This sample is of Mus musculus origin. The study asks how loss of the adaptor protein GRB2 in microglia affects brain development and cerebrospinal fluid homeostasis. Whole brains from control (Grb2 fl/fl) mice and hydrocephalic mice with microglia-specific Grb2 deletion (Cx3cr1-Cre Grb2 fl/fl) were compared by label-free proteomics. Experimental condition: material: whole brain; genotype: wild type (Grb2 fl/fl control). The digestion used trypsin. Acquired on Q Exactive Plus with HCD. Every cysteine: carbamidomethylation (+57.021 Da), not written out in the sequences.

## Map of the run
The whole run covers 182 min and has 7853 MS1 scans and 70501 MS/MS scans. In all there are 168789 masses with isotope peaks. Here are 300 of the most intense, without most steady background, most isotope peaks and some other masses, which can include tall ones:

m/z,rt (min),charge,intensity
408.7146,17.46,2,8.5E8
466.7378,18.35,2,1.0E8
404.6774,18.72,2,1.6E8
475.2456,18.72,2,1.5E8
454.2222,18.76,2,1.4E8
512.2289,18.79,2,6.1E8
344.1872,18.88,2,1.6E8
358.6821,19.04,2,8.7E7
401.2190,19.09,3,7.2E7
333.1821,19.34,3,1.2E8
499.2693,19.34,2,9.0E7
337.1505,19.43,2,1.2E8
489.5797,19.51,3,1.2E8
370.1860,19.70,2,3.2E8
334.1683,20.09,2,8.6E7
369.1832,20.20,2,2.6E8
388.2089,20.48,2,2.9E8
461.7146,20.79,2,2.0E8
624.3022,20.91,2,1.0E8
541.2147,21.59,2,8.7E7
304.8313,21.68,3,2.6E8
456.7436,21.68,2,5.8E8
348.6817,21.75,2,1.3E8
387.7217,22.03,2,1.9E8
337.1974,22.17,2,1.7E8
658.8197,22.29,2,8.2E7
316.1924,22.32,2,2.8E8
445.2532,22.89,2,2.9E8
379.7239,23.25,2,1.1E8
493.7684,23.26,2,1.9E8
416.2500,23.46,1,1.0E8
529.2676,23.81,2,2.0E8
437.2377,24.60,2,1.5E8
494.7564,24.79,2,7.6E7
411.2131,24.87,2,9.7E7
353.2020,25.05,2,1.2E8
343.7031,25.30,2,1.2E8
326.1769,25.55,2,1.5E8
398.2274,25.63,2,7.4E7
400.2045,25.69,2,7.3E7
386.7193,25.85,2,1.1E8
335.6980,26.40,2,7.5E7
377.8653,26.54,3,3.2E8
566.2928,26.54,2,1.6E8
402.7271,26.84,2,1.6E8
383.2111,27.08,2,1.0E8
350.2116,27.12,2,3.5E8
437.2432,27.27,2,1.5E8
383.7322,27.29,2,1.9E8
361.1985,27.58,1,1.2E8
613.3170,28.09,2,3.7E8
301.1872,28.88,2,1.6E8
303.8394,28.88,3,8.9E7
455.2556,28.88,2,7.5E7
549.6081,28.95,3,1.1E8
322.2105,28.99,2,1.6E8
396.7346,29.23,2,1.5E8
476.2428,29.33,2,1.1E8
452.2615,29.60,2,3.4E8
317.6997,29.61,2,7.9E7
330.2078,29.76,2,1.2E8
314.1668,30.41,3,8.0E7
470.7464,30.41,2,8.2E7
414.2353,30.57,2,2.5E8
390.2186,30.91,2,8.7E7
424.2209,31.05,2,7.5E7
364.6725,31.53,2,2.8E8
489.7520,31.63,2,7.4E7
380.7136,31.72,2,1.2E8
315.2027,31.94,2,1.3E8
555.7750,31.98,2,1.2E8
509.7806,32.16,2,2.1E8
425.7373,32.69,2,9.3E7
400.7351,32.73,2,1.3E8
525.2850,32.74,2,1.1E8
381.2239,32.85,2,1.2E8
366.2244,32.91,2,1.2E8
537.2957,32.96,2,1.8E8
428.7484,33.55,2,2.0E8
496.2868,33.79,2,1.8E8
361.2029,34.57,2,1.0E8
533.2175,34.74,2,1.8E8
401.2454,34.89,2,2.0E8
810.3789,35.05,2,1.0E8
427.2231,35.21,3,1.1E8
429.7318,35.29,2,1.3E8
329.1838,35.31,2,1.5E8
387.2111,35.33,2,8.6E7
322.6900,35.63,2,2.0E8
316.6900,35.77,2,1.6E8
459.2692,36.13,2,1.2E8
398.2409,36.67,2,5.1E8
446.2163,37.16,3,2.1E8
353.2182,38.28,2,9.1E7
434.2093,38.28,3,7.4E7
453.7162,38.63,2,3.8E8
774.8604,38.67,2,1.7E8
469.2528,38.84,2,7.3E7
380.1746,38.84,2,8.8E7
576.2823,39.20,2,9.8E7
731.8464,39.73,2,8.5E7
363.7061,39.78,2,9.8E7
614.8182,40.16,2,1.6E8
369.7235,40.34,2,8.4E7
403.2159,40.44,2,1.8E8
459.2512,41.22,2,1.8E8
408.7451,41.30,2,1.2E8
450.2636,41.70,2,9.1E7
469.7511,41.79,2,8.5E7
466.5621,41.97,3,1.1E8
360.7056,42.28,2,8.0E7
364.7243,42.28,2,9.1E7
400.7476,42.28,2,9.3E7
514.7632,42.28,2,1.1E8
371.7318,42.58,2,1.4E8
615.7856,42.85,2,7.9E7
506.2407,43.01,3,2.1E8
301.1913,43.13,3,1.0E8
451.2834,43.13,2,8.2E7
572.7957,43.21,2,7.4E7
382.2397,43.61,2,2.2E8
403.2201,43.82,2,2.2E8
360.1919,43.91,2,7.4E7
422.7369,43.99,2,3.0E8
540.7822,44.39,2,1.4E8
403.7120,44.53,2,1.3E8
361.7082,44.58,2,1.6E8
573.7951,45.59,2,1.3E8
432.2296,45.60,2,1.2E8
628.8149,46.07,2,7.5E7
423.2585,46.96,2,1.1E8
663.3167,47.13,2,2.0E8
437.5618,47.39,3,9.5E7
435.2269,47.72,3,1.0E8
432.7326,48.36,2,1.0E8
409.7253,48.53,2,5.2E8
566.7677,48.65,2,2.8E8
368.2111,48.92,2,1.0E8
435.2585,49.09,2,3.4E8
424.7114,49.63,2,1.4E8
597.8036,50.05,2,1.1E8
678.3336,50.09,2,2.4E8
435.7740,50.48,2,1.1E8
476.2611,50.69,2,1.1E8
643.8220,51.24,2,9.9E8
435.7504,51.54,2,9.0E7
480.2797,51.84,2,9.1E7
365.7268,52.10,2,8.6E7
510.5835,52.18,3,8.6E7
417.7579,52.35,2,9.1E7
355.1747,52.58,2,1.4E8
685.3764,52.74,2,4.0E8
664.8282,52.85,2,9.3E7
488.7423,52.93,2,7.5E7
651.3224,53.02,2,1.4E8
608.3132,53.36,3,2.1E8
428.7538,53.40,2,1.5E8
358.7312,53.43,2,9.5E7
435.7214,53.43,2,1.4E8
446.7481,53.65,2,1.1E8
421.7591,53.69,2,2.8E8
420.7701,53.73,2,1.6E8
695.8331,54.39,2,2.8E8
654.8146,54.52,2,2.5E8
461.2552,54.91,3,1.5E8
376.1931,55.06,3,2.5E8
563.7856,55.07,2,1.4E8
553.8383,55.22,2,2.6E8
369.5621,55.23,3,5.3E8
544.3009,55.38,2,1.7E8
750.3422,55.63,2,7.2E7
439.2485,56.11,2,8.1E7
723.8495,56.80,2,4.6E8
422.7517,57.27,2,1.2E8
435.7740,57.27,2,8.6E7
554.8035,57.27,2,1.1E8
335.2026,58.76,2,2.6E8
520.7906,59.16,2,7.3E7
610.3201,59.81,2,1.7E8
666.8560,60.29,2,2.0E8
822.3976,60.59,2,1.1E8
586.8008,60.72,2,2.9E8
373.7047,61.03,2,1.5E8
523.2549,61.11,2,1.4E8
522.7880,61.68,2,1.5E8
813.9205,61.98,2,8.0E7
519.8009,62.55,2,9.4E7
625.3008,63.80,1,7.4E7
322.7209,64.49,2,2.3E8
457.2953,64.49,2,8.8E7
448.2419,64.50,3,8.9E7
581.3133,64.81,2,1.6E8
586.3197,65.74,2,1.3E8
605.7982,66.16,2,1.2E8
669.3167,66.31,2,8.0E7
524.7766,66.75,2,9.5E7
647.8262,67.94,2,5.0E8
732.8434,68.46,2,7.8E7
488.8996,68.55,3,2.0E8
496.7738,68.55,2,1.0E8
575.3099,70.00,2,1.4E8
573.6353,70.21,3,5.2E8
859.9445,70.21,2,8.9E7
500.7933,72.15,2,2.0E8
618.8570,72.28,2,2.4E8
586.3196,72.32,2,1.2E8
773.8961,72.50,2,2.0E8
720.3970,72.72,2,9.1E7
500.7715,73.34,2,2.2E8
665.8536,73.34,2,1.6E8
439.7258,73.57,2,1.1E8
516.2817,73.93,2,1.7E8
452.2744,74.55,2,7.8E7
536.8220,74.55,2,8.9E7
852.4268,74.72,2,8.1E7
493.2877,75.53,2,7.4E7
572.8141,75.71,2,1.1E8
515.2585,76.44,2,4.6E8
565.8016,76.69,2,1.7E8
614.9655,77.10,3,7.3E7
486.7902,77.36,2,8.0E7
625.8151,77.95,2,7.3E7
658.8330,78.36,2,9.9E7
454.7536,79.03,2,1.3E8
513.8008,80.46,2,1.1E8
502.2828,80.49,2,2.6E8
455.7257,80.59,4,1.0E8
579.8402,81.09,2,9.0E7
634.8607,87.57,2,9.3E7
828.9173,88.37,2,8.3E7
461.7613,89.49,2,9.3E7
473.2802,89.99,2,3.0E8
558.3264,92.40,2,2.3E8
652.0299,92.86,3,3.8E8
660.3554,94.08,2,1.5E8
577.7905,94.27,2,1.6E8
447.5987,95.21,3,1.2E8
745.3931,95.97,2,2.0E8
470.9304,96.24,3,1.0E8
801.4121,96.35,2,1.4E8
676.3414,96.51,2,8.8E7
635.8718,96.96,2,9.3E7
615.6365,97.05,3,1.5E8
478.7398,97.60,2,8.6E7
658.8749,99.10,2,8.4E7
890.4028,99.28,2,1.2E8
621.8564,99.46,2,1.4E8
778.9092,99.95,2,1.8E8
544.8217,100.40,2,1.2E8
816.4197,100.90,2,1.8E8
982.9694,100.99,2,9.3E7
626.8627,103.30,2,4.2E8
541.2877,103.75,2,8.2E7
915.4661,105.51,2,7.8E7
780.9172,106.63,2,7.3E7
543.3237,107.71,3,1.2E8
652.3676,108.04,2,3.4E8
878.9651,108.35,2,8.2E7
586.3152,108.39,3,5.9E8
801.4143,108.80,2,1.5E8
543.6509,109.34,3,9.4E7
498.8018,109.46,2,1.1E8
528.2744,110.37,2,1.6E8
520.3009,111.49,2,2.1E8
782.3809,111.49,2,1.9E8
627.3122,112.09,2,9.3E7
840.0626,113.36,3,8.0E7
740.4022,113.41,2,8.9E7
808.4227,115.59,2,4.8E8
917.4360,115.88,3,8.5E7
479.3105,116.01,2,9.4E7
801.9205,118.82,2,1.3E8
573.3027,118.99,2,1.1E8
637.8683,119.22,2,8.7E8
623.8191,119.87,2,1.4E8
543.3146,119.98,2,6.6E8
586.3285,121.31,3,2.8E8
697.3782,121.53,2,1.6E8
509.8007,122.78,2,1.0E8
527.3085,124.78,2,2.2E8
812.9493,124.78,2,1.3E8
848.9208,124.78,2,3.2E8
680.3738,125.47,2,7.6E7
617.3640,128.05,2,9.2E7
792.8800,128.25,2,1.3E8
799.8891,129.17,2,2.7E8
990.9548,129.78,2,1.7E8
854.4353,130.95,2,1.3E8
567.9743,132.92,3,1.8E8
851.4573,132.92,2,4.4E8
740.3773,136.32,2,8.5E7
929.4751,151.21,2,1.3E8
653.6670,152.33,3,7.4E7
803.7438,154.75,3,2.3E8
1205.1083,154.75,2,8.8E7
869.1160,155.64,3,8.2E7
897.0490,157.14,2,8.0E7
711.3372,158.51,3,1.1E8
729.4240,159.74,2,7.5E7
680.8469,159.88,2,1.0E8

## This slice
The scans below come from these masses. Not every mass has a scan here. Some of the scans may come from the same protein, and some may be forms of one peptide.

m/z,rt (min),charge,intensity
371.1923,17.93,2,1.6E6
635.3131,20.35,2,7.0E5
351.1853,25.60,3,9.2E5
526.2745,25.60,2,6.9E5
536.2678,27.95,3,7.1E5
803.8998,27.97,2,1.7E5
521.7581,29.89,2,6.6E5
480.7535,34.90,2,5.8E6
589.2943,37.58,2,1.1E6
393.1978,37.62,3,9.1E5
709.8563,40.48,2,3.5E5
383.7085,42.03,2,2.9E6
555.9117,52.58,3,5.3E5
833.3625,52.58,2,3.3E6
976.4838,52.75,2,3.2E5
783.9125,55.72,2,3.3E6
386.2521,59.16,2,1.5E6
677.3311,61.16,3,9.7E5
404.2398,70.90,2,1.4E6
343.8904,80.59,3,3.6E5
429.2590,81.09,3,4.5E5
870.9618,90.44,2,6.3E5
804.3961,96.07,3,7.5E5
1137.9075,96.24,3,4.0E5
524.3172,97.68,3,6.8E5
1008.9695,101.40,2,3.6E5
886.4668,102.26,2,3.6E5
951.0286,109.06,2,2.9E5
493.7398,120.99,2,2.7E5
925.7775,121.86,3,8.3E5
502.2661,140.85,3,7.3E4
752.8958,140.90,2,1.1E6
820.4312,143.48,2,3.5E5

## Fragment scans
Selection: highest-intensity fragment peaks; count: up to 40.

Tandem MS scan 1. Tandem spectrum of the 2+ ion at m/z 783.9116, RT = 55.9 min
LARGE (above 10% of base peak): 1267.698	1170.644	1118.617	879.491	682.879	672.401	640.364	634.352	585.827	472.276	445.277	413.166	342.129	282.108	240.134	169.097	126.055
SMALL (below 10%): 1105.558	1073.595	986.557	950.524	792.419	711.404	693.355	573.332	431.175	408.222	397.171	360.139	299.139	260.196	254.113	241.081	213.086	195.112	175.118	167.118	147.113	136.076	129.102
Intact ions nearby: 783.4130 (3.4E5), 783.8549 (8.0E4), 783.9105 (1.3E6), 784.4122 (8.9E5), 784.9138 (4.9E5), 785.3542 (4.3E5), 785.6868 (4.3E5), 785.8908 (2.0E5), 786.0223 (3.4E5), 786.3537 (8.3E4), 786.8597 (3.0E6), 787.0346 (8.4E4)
Top hit: DSPPPSSNIVQGQIK - 0.99
Ion assignments:
y1-H2O 129.102
y1 147.113
internal PP-CO 167.118
internal PP 195.112
y2 260.196
b3-H2O 282.108
b4 397.171
y4 445.277
y5 573.332
y11²⁺ 585.827
y12²⁺ 634.352
y6 672.401
y13²⁺ 682.879
y9 986.557
y10 1073.595
y11 1170.644
y12 1267.698

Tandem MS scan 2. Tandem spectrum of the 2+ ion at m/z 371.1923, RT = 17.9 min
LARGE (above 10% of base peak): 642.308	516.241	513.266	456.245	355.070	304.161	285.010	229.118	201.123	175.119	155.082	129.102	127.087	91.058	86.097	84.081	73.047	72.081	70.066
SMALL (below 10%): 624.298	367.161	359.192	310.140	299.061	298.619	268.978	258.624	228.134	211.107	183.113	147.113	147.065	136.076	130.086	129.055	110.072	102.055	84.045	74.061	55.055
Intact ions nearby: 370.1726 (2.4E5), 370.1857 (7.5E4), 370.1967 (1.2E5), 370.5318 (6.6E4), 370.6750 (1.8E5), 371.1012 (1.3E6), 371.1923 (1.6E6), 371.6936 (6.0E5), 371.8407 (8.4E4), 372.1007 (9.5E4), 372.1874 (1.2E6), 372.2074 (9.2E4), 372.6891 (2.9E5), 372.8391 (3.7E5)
Top hit: VEGPPDK - 0.99
Ion assignments:
Imm-P 70.066
Imm-V 72.081
Imm-E-H2O 84.045
Imm-K-NH3 84.081
Imm-E 102.055
internal GP-CO 127.087
y1-H2O 129.102
y1-NH3 130.086
y1 147.113
internal GP 155.082
a2 201.123
b2-H2O 211.107
b2 229.118
internal PPD 310.140
y3 359.192
internal GPPD 367.161
y4 456.245
y5 513.266
y6-H2O 624.298
y6 642.308

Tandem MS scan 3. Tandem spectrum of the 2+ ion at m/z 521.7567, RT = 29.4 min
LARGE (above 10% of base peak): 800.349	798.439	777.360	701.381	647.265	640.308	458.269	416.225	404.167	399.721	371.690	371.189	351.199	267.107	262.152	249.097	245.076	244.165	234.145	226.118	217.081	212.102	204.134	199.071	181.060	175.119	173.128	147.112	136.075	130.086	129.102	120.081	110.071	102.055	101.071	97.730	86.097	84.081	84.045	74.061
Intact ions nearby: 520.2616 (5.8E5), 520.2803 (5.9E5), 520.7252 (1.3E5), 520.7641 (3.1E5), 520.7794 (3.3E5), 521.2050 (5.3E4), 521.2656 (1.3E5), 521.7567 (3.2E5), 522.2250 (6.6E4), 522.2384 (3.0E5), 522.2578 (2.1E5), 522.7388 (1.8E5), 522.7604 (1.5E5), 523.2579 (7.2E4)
Top hit: DEPPADGTLK - 0.90
Ion assignments:
Imm-T 74.061
Imm-E-H2O 84.045
Imm-K-NH3 84.081
Imm-L/I 86.097
Imm-E 102.055
y1-H2O 129.102
y1-NH3 130.086
y1 147.112
a2 217.081
b2 245.076
y7²⁺ 351.199
y8²⁺ 399.721
y7 701.381
y8 798.439

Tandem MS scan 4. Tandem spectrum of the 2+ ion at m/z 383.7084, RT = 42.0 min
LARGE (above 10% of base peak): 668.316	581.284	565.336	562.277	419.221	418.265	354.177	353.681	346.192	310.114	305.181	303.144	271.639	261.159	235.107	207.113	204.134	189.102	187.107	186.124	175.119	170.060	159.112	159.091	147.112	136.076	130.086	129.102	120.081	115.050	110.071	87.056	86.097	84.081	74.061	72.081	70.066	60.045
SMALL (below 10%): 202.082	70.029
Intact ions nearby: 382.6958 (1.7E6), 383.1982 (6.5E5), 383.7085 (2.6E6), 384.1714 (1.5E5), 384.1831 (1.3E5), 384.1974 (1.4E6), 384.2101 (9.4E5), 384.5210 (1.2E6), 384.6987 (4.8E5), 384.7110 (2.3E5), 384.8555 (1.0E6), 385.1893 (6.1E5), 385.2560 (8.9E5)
Top hit: GGSFLTGK - 0.99
Ion assignments:
Imm-S 60.045
Imm-T 74.061
Imm-K-NH3 84.081
Imm-L/I 86.097
a2 87.056
b2 115.050
Imm-F 120.081
y1-H2O 129.102
y1-NH3 130.086
y1 147.112
y2-H2O 186.124
y2-NH3 187.107
b3 202.082
y2 204.134
internal SF-CO 207.113
internal SF 235.107
internal FL 261.159
y3 305.181
y7-H2O²⁺ 346.192
y4 418.265
y5 565.336

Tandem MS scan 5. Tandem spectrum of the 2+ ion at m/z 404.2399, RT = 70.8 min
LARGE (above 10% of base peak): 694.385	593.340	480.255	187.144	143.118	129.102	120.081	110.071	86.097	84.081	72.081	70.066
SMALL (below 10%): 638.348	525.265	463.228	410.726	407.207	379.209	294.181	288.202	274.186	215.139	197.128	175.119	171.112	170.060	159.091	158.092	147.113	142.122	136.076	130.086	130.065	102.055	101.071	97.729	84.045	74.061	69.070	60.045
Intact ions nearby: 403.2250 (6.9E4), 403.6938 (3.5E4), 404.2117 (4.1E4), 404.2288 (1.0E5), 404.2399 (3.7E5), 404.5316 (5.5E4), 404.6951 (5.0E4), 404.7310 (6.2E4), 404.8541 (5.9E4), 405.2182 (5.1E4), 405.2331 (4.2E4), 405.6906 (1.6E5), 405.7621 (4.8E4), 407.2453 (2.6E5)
Top hit: ITITGFR - 0.99
Ion assignments:
Imm-T 74.061
Imm-L/I 86.097
Imm-F 120.081
y1-NH3 158.092
y1 175.119
a2 187.144
b2-H2O 197.128
b2 215.139
y3 379.209
y4-NH3 463.228
y4 480.255
y5 593.340
y6 694.385

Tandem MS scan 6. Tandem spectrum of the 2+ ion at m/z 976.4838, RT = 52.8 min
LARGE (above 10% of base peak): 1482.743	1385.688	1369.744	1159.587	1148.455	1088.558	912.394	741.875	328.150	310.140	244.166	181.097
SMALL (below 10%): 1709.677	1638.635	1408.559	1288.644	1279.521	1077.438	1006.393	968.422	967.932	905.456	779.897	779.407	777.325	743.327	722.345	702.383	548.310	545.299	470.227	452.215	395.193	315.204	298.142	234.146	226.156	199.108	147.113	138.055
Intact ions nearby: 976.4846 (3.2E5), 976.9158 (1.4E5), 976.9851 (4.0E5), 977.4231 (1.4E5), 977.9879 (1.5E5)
Top hit: AAPTEPPEAPEATAAGGVTSK - 0.90
Ion assignments:
y1 147.113
internal PT-H2O 181.097
internal PT 199.108
y2 234.146
internal PEA 298.142
internal PTE-H2O 310.140
internal PTE 328.150
internal PPEA 395.193
b5-H2O 452.215
b5 470.227
y6 548.310
y16²⁺ 741.875
y19²⁺ 905.456
y12 1088.558
y13 1159.587
y14 1288.644
y15 1385.688
y16 1482.743

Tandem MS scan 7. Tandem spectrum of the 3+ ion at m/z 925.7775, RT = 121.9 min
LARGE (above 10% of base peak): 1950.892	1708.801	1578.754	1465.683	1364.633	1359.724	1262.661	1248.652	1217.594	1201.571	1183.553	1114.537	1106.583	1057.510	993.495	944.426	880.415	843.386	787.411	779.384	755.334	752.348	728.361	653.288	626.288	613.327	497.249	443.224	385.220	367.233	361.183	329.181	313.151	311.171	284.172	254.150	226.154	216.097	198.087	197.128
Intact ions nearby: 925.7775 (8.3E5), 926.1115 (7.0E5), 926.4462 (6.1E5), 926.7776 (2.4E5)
Top hit: NTLNPVWNEELTYSGITDDDITHK - 0.99
Ion assignments:
internal PV 197.128
b2-H2O 198.087
b2 216.097
y2 284.172
b3-H2O 311.171
b3 329.181
y3 385.220
b4 443.224
internal NPVW 497.249
y5 613.327
internal PVWNE 626.288
y6 728.361
internal PVWNEE 755.334
y7 843.386
y8 944.426
y9 1057.510
y10 1114.537
y11-H2O 1183.553
y11 1201.571
y12 1364.633
y13 1465.683
y14 1578.754
y17 1950.892

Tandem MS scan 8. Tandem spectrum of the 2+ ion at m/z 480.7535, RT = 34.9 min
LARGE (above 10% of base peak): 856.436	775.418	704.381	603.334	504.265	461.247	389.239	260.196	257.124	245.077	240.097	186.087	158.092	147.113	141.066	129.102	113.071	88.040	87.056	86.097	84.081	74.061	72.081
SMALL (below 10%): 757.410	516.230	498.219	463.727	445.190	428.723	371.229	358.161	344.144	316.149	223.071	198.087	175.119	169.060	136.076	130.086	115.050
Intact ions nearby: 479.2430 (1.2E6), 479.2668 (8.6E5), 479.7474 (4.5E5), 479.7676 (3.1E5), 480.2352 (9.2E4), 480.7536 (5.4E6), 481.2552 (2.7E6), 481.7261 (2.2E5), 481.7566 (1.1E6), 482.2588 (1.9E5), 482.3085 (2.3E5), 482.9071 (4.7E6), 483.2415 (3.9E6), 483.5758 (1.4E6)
Top hit: NAATVDELK - 0.99
Ion assignments:
Imm-V 72.081
Imm-T 74.061
Imm-K-NH3 84.081
Imm-L/I 86.097
a1 87.056
Imm-D 88.040
y1-H2O 129.102
y1-NH3 130.086
y1 147.113
a2 158.092
b2-NH3 169.060
b2 186.087
b3-NH3 240.097
internal DE 245.077
b3 257.124
y2 260.196
internal TVD 316.149
internal VDE 344.144
internal DEL 358.161
y3-H2O 371.229
y3 389.239
internal TVDE 445.190
y4 504.265
y5 603.334
y6 704.381
y7-H2O 757.410
y7 775.418

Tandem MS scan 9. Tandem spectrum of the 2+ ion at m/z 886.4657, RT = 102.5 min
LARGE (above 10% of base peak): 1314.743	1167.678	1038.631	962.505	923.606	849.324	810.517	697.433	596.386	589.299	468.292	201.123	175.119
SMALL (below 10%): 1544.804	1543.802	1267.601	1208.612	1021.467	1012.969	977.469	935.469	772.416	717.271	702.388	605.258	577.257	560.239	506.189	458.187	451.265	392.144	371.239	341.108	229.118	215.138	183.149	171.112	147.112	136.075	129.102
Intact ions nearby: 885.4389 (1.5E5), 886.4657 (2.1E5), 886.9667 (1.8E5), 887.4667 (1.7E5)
Top hit: VEDNFEDIITKPPVR - 0.99
Ion assignments:
y1 175.119
a2 201.123
internal IT 215.138
b2 229.118
y3 371.239
internal FED 392.144
y4-NH3 451.265
b4 458.187
y4 468.292
internal EDNF 506.189
a5 577.257
y5 596.386
b5 605.258
y6 697.433
b6-NH3 717.271
y13²⁺ 772.416
y7 810.517
b7 849.324
y8 923.606
y9 1038.631
y10 1167.678
y11 1314.743
y13 1543.802

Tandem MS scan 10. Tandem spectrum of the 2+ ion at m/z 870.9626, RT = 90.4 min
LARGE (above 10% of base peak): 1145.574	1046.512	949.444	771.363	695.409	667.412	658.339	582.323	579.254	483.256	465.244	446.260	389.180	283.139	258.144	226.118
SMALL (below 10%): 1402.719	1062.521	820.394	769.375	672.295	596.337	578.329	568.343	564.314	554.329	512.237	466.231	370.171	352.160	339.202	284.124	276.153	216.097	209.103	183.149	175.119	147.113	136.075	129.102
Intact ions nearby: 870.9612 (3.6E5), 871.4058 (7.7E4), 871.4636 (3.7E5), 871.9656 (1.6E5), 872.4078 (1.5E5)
Top hit: LPQGSLVPYQPDAVEK - 0.99
Ion assignments:
y1-H2O 129.102
Imm-Y 136.075
y1 147.113
a2 183.149
internal PQ 226.118
y2-H2O 258.144
y2 276.153
internal PQG 283.139
internal PDA 284.124
b3 339.202
internal PQGS 370.171
internal PYQ 389.180
y4 446.260
b5-H2O 465.244
b5-NH3 466.231
b5 483.256
internal PDAVE 512.237
a6 568.343
b6-H2O 578.329
internal PQGSLV 582.323
b6 596.337
y6 658.339
a7 667.412
internal PYQPDA 672.295
b7 695.409
y7-NH3 769.375
y9 1046.512
y10 1145.574
y13 1402.719

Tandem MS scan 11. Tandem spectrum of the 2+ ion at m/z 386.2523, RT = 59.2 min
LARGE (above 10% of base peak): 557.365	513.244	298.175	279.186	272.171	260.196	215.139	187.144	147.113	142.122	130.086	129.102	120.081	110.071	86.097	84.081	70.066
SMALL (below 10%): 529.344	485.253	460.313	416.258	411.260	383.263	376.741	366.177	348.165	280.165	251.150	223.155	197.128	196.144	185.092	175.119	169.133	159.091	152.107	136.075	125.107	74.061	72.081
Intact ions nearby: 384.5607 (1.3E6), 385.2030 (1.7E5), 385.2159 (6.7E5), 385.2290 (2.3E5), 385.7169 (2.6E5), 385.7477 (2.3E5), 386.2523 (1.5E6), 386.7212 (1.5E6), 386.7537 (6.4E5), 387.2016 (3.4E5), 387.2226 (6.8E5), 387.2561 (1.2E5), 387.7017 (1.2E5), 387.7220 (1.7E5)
Top hit: LTPSILK - 0.90
Ion assignments:
Imm-P 70.066
Imm-T 74.061
Imm-K-NH3 84.081
Imm-L/I 86.097
y1-H2O 129.102
y1-NH3 130.086
y1 147.113
internal PS 185.092
a2 187.144
b2-H2O 197.128
b2 215.139
y2 260.196
y5²⁺ 279.186
internal PSI-H2O 280.165
internal PSI 298.175
internal PSIL 411.260
y4 460.313
y5 557.365

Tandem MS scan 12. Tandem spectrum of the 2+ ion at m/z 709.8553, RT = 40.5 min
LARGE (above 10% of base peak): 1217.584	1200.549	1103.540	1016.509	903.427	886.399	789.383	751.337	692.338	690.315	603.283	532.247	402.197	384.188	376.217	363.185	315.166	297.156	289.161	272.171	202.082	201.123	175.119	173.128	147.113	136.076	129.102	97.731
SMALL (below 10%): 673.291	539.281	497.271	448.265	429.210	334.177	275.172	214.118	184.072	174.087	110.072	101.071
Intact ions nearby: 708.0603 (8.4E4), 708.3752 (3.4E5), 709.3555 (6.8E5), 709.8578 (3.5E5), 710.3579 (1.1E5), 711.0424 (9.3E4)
Top hit: SLGGSLGSRGGGGGGGGK isolated at M+1 - 0.50 / SLGGLSGSRGGGGGGGGK isolated at M+1 - 0.05
Ion assignments for the leading candidate:
y1-H2O 129.102
y1 147.113
a2 173.128
internal GGS-H2O 184.072
b2 201.123
internal GGS 202.082
b4-H2O 297.156
b4 315.166
b5-H2O 384.188
b5 402.197
b6-H2O 497.271
y9 603.283
y12-NH3 886.399
y12 903.427
y13 1016.509
y14 1103.540
y16-NH3 1200.549
y16 1217.584

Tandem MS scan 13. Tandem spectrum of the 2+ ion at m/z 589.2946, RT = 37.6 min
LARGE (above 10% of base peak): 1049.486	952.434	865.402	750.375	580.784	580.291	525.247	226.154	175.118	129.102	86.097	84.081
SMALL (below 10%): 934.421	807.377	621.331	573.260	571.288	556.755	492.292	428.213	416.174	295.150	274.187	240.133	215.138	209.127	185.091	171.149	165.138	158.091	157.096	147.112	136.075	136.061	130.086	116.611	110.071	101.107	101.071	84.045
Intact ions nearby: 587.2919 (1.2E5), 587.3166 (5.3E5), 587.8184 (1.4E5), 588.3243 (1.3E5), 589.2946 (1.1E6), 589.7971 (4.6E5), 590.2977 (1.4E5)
Top hit: KPSDEEFAVR - 0.99
Ion assignments:
Imm-E-H2O 84.045
Imm-K-NH3 84.081
a1 101.107
internal PS-CO 157.096
y1-NH3 158.091
y1 175.118
internal PS 185.091
b2-NH3 209.127
b2 226.154
y2 274.187
b4 428.213
y4 492.292
y9²⁺ 525.247
precursor-H2O²⁺ 580.291
precursor-NH3²⁺ 580.784
y5 621.331
y6 750.375
y7 865.402
y8-H2O 934.421
y8 952.434
y9 1049.486

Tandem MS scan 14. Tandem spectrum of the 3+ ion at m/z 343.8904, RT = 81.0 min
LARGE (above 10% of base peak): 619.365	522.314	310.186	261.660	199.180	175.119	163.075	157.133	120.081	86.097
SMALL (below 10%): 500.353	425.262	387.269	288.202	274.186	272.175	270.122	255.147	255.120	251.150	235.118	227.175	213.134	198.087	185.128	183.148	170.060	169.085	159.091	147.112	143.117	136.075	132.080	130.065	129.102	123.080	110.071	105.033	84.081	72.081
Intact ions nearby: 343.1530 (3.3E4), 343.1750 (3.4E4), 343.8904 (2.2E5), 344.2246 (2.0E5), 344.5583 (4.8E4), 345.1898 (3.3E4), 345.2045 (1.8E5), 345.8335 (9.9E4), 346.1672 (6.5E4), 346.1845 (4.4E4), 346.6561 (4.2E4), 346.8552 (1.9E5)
Top hit: AILIPPHLR - 0.99
Ion assignments:
Imm-L/I 86.097
Imm-H 110.071
a2 157.133
y1 175.119
b2 185.128
internal IL-CO 199.180
y3²⁺ 213.134
internal IL 227.175
internal PH 235.118
internal HL 251.150
y4²⁺ 261.660
y2 288.202
y5²⁺ 310.186
y3 425.262
y4 522.314
y5 619.365

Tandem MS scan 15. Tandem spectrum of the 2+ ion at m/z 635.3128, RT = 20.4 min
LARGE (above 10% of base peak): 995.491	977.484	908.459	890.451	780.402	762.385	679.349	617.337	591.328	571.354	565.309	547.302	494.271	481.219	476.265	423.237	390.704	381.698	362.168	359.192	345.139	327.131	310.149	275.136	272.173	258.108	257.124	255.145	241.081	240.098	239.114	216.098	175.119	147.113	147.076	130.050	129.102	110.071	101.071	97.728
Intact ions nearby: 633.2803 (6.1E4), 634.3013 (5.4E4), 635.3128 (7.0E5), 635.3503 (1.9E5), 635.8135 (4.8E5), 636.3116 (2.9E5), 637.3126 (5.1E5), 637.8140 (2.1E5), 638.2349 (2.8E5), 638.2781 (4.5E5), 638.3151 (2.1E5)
Top hit: HTALAANTQSQQ - 0.99
Ion assignments:
Imm-Q 101.071
Imm-H 110.071
y1-NH3 130.050
y1 147.076
internal NT 216.098
b2 239.114
y2-H2O 257.124
y2-NH3 258.108
y2 275.136
b3 310.149
y3-NH3 345.139
y3 362.168
b8-H2O²⁺ 381.698
b8²⁺ 390.704
b4 423.237
b5-H2O 476.265
b5 494.271
b6-H2O 547.302
b6 565.309
b7 679.349
b8-H2O 762.385
b8 780.402
b9-H2O 890.451
b9 908.459
b10-H2O 977.484
b10 995.491

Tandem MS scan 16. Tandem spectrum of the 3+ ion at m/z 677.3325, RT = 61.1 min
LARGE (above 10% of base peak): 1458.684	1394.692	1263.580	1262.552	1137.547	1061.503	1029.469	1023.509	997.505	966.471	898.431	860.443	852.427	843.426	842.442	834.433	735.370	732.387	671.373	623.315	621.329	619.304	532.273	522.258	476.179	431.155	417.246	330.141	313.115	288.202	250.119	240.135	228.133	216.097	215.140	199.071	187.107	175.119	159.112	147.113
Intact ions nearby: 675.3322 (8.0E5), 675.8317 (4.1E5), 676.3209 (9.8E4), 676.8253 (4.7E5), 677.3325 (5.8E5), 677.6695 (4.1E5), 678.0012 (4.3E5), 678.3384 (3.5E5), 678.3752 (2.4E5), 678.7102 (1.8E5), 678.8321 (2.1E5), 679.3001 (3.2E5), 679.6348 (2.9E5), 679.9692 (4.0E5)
Top hit: VSEQKPQATYYNVDM[Oxidation]LK - 0.99
Ion assignments:
y1 147.113
a2 159.112
b2 187.107
internal NVDM[Oxidation] 476.179
y4 522.258
y5 621.329
y6-CH4SO 671.373
y6 735.370
y7-CH4SO 834.433
y7 898.431
y8 1061.503
y12-CH4SO 1394.692
y12 1458.684

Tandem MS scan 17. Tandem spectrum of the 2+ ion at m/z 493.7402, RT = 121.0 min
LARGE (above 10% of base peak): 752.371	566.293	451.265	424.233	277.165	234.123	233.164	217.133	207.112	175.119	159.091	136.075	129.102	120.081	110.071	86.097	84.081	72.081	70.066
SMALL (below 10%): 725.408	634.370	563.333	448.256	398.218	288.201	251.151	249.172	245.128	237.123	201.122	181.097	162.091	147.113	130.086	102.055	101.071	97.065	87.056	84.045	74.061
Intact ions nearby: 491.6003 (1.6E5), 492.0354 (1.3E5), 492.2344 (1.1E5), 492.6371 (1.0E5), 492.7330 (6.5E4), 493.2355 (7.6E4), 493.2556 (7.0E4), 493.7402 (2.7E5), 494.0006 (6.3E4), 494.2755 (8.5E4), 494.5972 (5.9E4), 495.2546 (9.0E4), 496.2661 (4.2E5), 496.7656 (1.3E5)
Top hit: SFWDYIR - 0.99
Ion assignments:
Imm-L/I 86.097
Imm-F 120.081
Imm-Y 136.075
Imm-W 159.091
y1 175.119
a2 207.112
y2 288.201
y3 451.265
y4 566.293
y5 752.371

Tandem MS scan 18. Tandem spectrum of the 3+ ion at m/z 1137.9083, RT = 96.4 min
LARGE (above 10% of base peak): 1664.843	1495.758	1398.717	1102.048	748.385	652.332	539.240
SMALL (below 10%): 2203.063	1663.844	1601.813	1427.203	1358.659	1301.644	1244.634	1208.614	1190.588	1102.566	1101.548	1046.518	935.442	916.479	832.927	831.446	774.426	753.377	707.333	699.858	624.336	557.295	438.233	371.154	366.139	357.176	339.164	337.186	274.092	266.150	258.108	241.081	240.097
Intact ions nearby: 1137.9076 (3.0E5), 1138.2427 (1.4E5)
Top hit: EQVVTPPAASDIPADSPAPAPPGPTGSAGPPGPPGPR isolated at M+2 - 0.90
Ion assignments:
b2-H2O 240.097
b2-NH3 241.081
b2 258.108
internal PPA 266.150
internal PPAA 337.186
b3-H2O 339.164
b3 357.176
internal PADS 371.154
b4-H2O 438.233
b5 557.295
y16²⁺ 699.858
y17²⁺ 748.385
y8 774.426
y9 831.446
y21²⁺ 916.479
y25²⁺ 1101.548
y25²⁺ M+1 1102.048
b12-H2O 1190.588
b12 1208.614
y14 1244.634
y15 1301.644
y16 1398.717
y32²⁺ 1427.203
y17 1495.758
y19 1663.844
y19 M+1 1664.843

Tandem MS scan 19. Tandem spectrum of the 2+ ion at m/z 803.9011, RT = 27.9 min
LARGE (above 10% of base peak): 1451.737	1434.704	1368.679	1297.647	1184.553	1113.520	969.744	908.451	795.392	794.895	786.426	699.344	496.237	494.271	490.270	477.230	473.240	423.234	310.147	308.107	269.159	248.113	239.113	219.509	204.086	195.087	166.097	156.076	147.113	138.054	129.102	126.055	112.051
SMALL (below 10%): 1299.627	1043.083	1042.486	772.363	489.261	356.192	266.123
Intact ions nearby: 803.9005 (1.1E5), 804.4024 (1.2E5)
Relative to scan 15, the neutral mass is about 337.18 Da heavier. Recurring here: that scan's b2, b3, b4, b5 and b9. Shifted by that mass: that scan's y3 to 699.344 (y6 here).
Top hit: HTALAANTQSQQSIH - 0.99
Ion assignments:
y1 156.076
b2 239.113
y2 269.159
b3 310.147
y3 356.192
b4 423.234
b5 494.271
y6 699.344
precursor-H2O²⁺ 794.895
precursor-NH3²⁺ 795.392
b9 908.451
y9 1042.486
y10 1113.520
y11 1184.553
y12 1297.647
y13 1368.679
b14-NH3 1434.704
b14 1451.737

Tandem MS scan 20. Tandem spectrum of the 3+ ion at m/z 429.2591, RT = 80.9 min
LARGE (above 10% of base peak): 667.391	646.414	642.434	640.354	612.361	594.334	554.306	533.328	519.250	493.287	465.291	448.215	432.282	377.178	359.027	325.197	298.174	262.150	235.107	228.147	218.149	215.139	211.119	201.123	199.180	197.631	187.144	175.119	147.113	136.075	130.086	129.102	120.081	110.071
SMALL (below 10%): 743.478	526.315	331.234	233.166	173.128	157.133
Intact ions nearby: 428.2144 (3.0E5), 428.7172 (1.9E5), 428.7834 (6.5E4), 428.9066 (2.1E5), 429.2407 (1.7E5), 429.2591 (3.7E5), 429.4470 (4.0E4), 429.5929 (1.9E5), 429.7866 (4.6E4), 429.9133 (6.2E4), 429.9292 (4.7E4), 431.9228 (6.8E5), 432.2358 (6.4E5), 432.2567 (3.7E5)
Top hit: ARPPAFITTIAK - 0.99
Ion assignments:
Imm-F 120.081
y1-H2O 129.102
y1-NH3 130.086
y1 147.113
internal IT-CO 187.144
y2-NH3 201.123
b2-NH3 211.119
internal IT 215.139
y2 218.149
b2 228.147
b3 325.197
y3 331.234
y4 432.282
a5 465.291
b5 493.287
y5 533.328
a6 612.361
b6 640.354
y6 646.414

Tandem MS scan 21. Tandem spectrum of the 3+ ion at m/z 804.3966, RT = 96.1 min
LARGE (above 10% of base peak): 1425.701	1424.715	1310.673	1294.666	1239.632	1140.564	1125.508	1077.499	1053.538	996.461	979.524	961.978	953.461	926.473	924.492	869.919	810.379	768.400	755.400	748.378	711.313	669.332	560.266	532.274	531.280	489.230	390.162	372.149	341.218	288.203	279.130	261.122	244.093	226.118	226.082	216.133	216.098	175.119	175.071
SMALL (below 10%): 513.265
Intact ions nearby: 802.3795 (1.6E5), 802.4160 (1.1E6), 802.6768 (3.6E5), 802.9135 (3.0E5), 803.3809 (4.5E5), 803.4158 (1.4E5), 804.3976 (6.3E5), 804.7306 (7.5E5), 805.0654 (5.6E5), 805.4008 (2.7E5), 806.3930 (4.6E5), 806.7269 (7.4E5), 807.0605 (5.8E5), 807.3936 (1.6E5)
Top hit: SSSQVALENANAVSEGVVHEDLR - 0.99
Ion assignments:
b2 175.071
y1 175.119
internal SQ 216.098
b3-H2O 244.093
y2 288.203
b4-H2O 372.149
b4 390.162
b5 489.230
y4 532.274
b6 560.266
y5 669.332
y14²⁺ 748.378
y6 768.400
y16²⁺ 869.919
y8 924.492
y18-NH3²⁺ 953.461
y18²⁺ 961.978
b20-NH3²⁺ 996.461
y9 1053.538
y10 1140.564
y11 1239.632
y12 1310.673
y13 1424.715

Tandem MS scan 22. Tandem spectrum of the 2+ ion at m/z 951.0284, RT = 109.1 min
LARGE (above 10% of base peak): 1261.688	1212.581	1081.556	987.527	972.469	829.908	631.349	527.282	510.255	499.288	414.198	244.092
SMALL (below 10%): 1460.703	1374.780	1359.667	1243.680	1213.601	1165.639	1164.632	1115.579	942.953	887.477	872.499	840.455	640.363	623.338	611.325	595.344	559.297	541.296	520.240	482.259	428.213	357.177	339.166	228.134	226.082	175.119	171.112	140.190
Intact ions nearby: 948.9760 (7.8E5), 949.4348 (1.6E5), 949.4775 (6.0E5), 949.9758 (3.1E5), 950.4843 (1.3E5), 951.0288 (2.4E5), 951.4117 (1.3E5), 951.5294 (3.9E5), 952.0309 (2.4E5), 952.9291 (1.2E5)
Top hit: AVENLIPPVQHSLLDQK - 0.90
Ion assignments:
b2 171.112
internal EN-H2O 226.082
internal NL 228.134
internal EN 244.092
internal ENL-H2O 339.166
internal ENL 357.177
b4 414.198
a5 499.288
b5-NH3 510.255
b5 527.282
internal PPVQH 559.297
b6-NH3 623.338
y11²⁺ 631.349
b6 640.363
y7 840.455
y10 1164.632
y10 M+1 1165.639
y11-H2O 1243.680
y11 1261.688
y12 1374.780

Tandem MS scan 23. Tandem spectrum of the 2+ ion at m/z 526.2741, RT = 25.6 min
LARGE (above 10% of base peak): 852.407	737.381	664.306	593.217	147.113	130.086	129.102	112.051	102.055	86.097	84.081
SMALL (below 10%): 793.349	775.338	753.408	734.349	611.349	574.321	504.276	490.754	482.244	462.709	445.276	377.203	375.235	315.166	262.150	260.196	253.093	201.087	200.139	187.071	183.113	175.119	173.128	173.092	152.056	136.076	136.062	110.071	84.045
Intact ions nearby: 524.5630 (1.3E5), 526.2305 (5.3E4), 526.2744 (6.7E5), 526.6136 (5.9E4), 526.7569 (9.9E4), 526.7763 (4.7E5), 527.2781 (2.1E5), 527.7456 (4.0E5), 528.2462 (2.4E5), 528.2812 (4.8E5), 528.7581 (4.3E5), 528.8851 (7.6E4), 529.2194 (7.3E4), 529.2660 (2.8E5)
Top hit: AKDYENAIK - 0.99
Ion assignments:
Imm-E-H2O 84.045
Imm-K-NH3 84.081
Imm-L/I 86.097
Imm-E 102.055
y1-H2O 129.102
y1-NH3 130.086
Imm-Y 136.076
y1 147.113
b2-NH3 183.113
b2 200.139
y2 260.196
b3 315.166
y4 445.276
y8-NH3²⁺ 482.244
y8²⁺ 490.754
y5 574.321
y6 737.381
y7 852.407

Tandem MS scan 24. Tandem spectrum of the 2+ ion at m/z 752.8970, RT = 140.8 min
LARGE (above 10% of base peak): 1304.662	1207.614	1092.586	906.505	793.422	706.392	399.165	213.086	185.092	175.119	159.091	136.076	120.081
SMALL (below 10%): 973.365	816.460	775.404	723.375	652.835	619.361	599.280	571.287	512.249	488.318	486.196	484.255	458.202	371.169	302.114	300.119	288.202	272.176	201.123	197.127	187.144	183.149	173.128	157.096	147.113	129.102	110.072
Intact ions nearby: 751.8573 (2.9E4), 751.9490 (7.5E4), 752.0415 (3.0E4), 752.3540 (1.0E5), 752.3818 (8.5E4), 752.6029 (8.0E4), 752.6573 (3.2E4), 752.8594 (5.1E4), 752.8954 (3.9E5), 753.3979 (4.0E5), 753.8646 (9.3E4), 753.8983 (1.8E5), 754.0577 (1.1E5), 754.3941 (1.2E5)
Top hit: ISPDWISSMSIIR - 0.99
Ion assignments:
internal SP-CO 157.096
Imm-W 159.091
a2 173.128
y1 175.119
internal SP 185.092
b2 201.123
internal PD 213.086
y2 288.202
internal SPD 300.119
internal DW 302.114
internal PDW 399.165
internal SPDW 486.196
y4 488.318
internal PDWI 512.249
a5 571.287
b5 599.280
y5 619.361
y11²⁺ 652.835
y6 706.392
y7-H2O 775.404
y7 793.422
y8 906.505
y9 1092.586
y10 1207.614
y11 1304.662

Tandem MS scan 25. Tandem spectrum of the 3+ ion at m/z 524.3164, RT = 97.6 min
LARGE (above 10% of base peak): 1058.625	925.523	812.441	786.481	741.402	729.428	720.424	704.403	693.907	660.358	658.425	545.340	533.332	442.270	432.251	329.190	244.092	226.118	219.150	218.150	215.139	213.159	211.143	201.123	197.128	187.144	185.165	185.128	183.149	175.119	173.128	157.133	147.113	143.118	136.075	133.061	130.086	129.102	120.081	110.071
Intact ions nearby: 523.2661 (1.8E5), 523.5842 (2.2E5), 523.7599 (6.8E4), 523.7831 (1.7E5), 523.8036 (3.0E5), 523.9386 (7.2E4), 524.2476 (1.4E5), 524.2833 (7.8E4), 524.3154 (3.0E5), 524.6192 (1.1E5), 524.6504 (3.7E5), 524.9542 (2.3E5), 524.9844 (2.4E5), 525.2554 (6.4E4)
Relative to scan 20, this peptide measures about 285.17 Da heavier. Shared peaks include that scan's y1, y2 and y5. Moved by the same mass: that scan's b6 to 925.523 (b9 here).
Top hit: IATARPPAFITTIAK - 0.99
Ion assignments:
Imm-F 120.081
y1-H2O 129.102
y1-NH3 130.086
y1 147.113
a2 157.133
b2 185.128
internal IT-CO 187.144
internal IT-H2O 197.128
y2-NH3 201.123
internal IT 215.139
y2 218.150
internal TAR 329.190
y5 533.332
y13²⁺ 693.907
b14-NH3²⁺ 704.403
y14-H2O²⁺ 720.424
y14²⁺ 729.428
b9 925.523
y10 1058.625

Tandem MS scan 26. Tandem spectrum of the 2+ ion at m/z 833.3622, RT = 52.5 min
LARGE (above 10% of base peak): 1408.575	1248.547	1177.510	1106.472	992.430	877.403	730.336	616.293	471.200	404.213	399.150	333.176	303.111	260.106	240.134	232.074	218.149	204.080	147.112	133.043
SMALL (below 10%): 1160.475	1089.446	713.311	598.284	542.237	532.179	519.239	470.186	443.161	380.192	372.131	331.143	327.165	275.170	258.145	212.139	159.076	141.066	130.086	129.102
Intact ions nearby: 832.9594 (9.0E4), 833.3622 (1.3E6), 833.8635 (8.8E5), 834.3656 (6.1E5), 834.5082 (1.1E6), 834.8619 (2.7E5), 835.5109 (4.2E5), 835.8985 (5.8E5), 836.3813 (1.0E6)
Top hit: GTVCAANDFNPDADAK - 0.99
Ion assignments:
y1-H2O 129.102
y1-NH3 130.086
Imm-C(cam) 133.043
b2-H2O 141.066
y1 147.112
b2 159.076
internal CA-CO 204.080
y2 218.149
internal CA 232.074
b3-H2O 240.134
b3 258.145
internal VC 260.106
internal CAA 303.111
internal VCA 331.143
y3 333.176
internal PDAD 399.150
y4 404.213
internal PDADA 470.186
b5-H2O 471.200
y5 519.239
b6-H2O 542.237
y6-H2O 598.284
y6 616.293
y7-NH3 713.311
y7 730.336
y8 877.403
y9 992.430
y10-NH3 1089.446
y10 1106.472
y11-NH3 1160.475
y11 1177.510
y12 1248.547
y13 1408.575

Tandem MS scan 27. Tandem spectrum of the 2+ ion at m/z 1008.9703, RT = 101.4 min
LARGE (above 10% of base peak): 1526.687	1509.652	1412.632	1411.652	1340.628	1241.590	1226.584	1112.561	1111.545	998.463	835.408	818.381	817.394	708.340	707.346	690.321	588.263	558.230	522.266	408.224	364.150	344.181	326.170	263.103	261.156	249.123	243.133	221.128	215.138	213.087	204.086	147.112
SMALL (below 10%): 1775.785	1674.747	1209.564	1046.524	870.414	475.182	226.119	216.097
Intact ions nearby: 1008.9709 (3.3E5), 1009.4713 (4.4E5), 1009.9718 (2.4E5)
Top hit: LETFDANDLYQGQNFNK - 0.99
Ion assignments:
y1 147.112
a2 215.138
internal TF-CO 221.128
b2 243.133
internal TF 249.123
y2 261.156
internal FD 263.103
b3-H2O 326.170
b3 344.181
internal TFD 364.150
y3 408.224
y4 522.266
b5-H2O 588.263
y6-NH3 690.321
y6 707.346
y7-NH3 818.381
y7 835.408
y8 998.463
y9 1111.545
y10-NH3 1209.564
y10 1226.584
y11 1340.628
y12 1411.652
y13-NH3 1509.652
y13 1526.687

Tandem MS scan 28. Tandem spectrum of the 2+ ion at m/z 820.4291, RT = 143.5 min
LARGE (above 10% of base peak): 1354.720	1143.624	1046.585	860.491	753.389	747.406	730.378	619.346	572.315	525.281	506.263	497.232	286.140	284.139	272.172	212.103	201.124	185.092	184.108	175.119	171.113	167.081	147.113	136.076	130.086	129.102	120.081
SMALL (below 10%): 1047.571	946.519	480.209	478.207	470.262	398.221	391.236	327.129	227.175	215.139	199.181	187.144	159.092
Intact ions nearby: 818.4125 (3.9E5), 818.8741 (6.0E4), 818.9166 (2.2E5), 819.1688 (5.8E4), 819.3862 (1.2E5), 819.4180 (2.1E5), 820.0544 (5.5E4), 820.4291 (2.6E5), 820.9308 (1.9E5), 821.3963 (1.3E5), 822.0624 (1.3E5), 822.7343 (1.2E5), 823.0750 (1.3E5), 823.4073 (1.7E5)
Top hit: IGDPNPWLQIDLMK - 0.99
Ion assignments:
y1-H2O 129.102
y1-NH3 130.086
y1 147.113
Imm-W 159.092
b2 171.113
internal PN-CO 184.108
internal PN 212.103
internal PW 284.139
b3 286.140
internal DPN 327.129
y3 391.236
internal LQID 470.262
b5-NH3 480.209
b5 497.232
y4 506.263
internal PWLQ 525.281
y9²⁺ 572.315
y5 619.346
y6-NH3 730.378
y6 747.406
internal PWLQID 753.389
y7 860.491
y9 1143.624
y11 1354.720

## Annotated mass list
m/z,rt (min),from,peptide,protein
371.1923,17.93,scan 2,VEGPPDK,Gdap1
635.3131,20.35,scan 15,HTALAANTQSQQ,Wdr7
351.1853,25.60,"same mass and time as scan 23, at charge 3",AKDYENAIK,Ppp5c
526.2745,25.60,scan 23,AKDYENAIK,Ppp5c
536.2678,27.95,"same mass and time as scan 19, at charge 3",HTALAANTQSQQSIH,Wdr7
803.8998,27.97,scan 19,HTALAANTQSQQSIH,Wdr7
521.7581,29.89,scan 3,DEPPADGTLK,Ppp5c
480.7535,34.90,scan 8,NAATVDELK,Sgip1
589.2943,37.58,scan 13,KPSDEEFAVR,Arhgef7
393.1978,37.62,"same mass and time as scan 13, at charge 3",KPSDEEFAVR,Arhgef7
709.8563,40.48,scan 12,SLGGSLGSRGGGGGGGGK isolated at M+1 (uncertain),-
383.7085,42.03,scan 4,GGSFLTGK,Wdr7
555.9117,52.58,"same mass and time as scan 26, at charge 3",GTVCAANDFNPDADAK,Anxa6
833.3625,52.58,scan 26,GTVCAANDFNPDADAK,Anxa6
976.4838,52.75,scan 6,AAPTEPPEAPEATAAGGVTSK,Tkfc
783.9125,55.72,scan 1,DSPPPSSNIVQGQIK,Wdr7
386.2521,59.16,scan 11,LTPSILK,Clvs1
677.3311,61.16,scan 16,VSEQKPQATYYNVDM[Oxidation]LK,Sgip1
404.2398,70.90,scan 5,ITITGFR,Nomo1
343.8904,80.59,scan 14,AILIPPHLR,Gsk3a
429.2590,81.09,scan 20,ARPPAFITTIAK,Wdr7
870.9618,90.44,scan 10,LPQGSLVPYQPDAVEK,Flad1
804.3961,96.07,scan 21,SSSQVALENANAVSEGVVHEDLR,Nop56
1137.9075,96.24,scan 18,EQVVTPPAASDIPADSPAPAPPGPTGSAGPPGPPGPR isolated at M+2,Sgip1
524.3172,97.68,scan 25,IATARPPAFITTIAK,Wdr7
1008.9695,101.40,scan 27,LETFDANDLYQGQNFNK,Arhgef7
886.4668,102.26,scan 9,VEDNFEDIITKPPVR,Dync1li1
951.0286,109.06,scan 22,AVENLIPPVQHSLLDQK,Wdr7
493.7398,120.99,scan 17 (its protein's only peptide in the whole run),SFWDYIR,Rundc3b (rests on one peptide)
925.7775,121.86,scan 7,NTLNPVWNEELTYSGITDDDITHK,Doc2a
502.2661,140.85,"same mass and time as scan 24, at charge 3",ISPDWISSMSIIR,Wdr7
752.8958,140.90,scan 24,ISPDWISSMSIIR,Wdr7
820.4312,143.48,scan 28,IGDPNPWLQIDLMK,Cntnap1

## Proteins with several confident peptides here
- Scans 1, 4, 15, 19, 20, 22, 24 and 25: 8 peptides of WD repeat-containing protein 7 (Wdr7, Q920I9). These scans cover residues 156-168, 303-319, 730-737, 934-948, 1261-1275 and 1280-1294 of its 1489 residues.
- Scans 3 and 23: 2 peptides of Serine/threonine-protein phosphatase 5 (Ppp5c, Q60676). These scans cover residues 17-26 and 41-49 of its 499 residues.
- Scans 8, 16 and 18: 3 peptides of SH3-containing GRB2-like protein 3-interacting protein 1 (Sgip1, Q8VD37). These scans cover residues 132-140, 331-367 and 637-653 of its 806 residues.
- Scans 13 and 27: 2 peptides of Rho guanine nucleotide exchange factor 7 (Arhgef7, Q9ES28). These scans cover residues 83-99 and 671-680 of its 862 residues.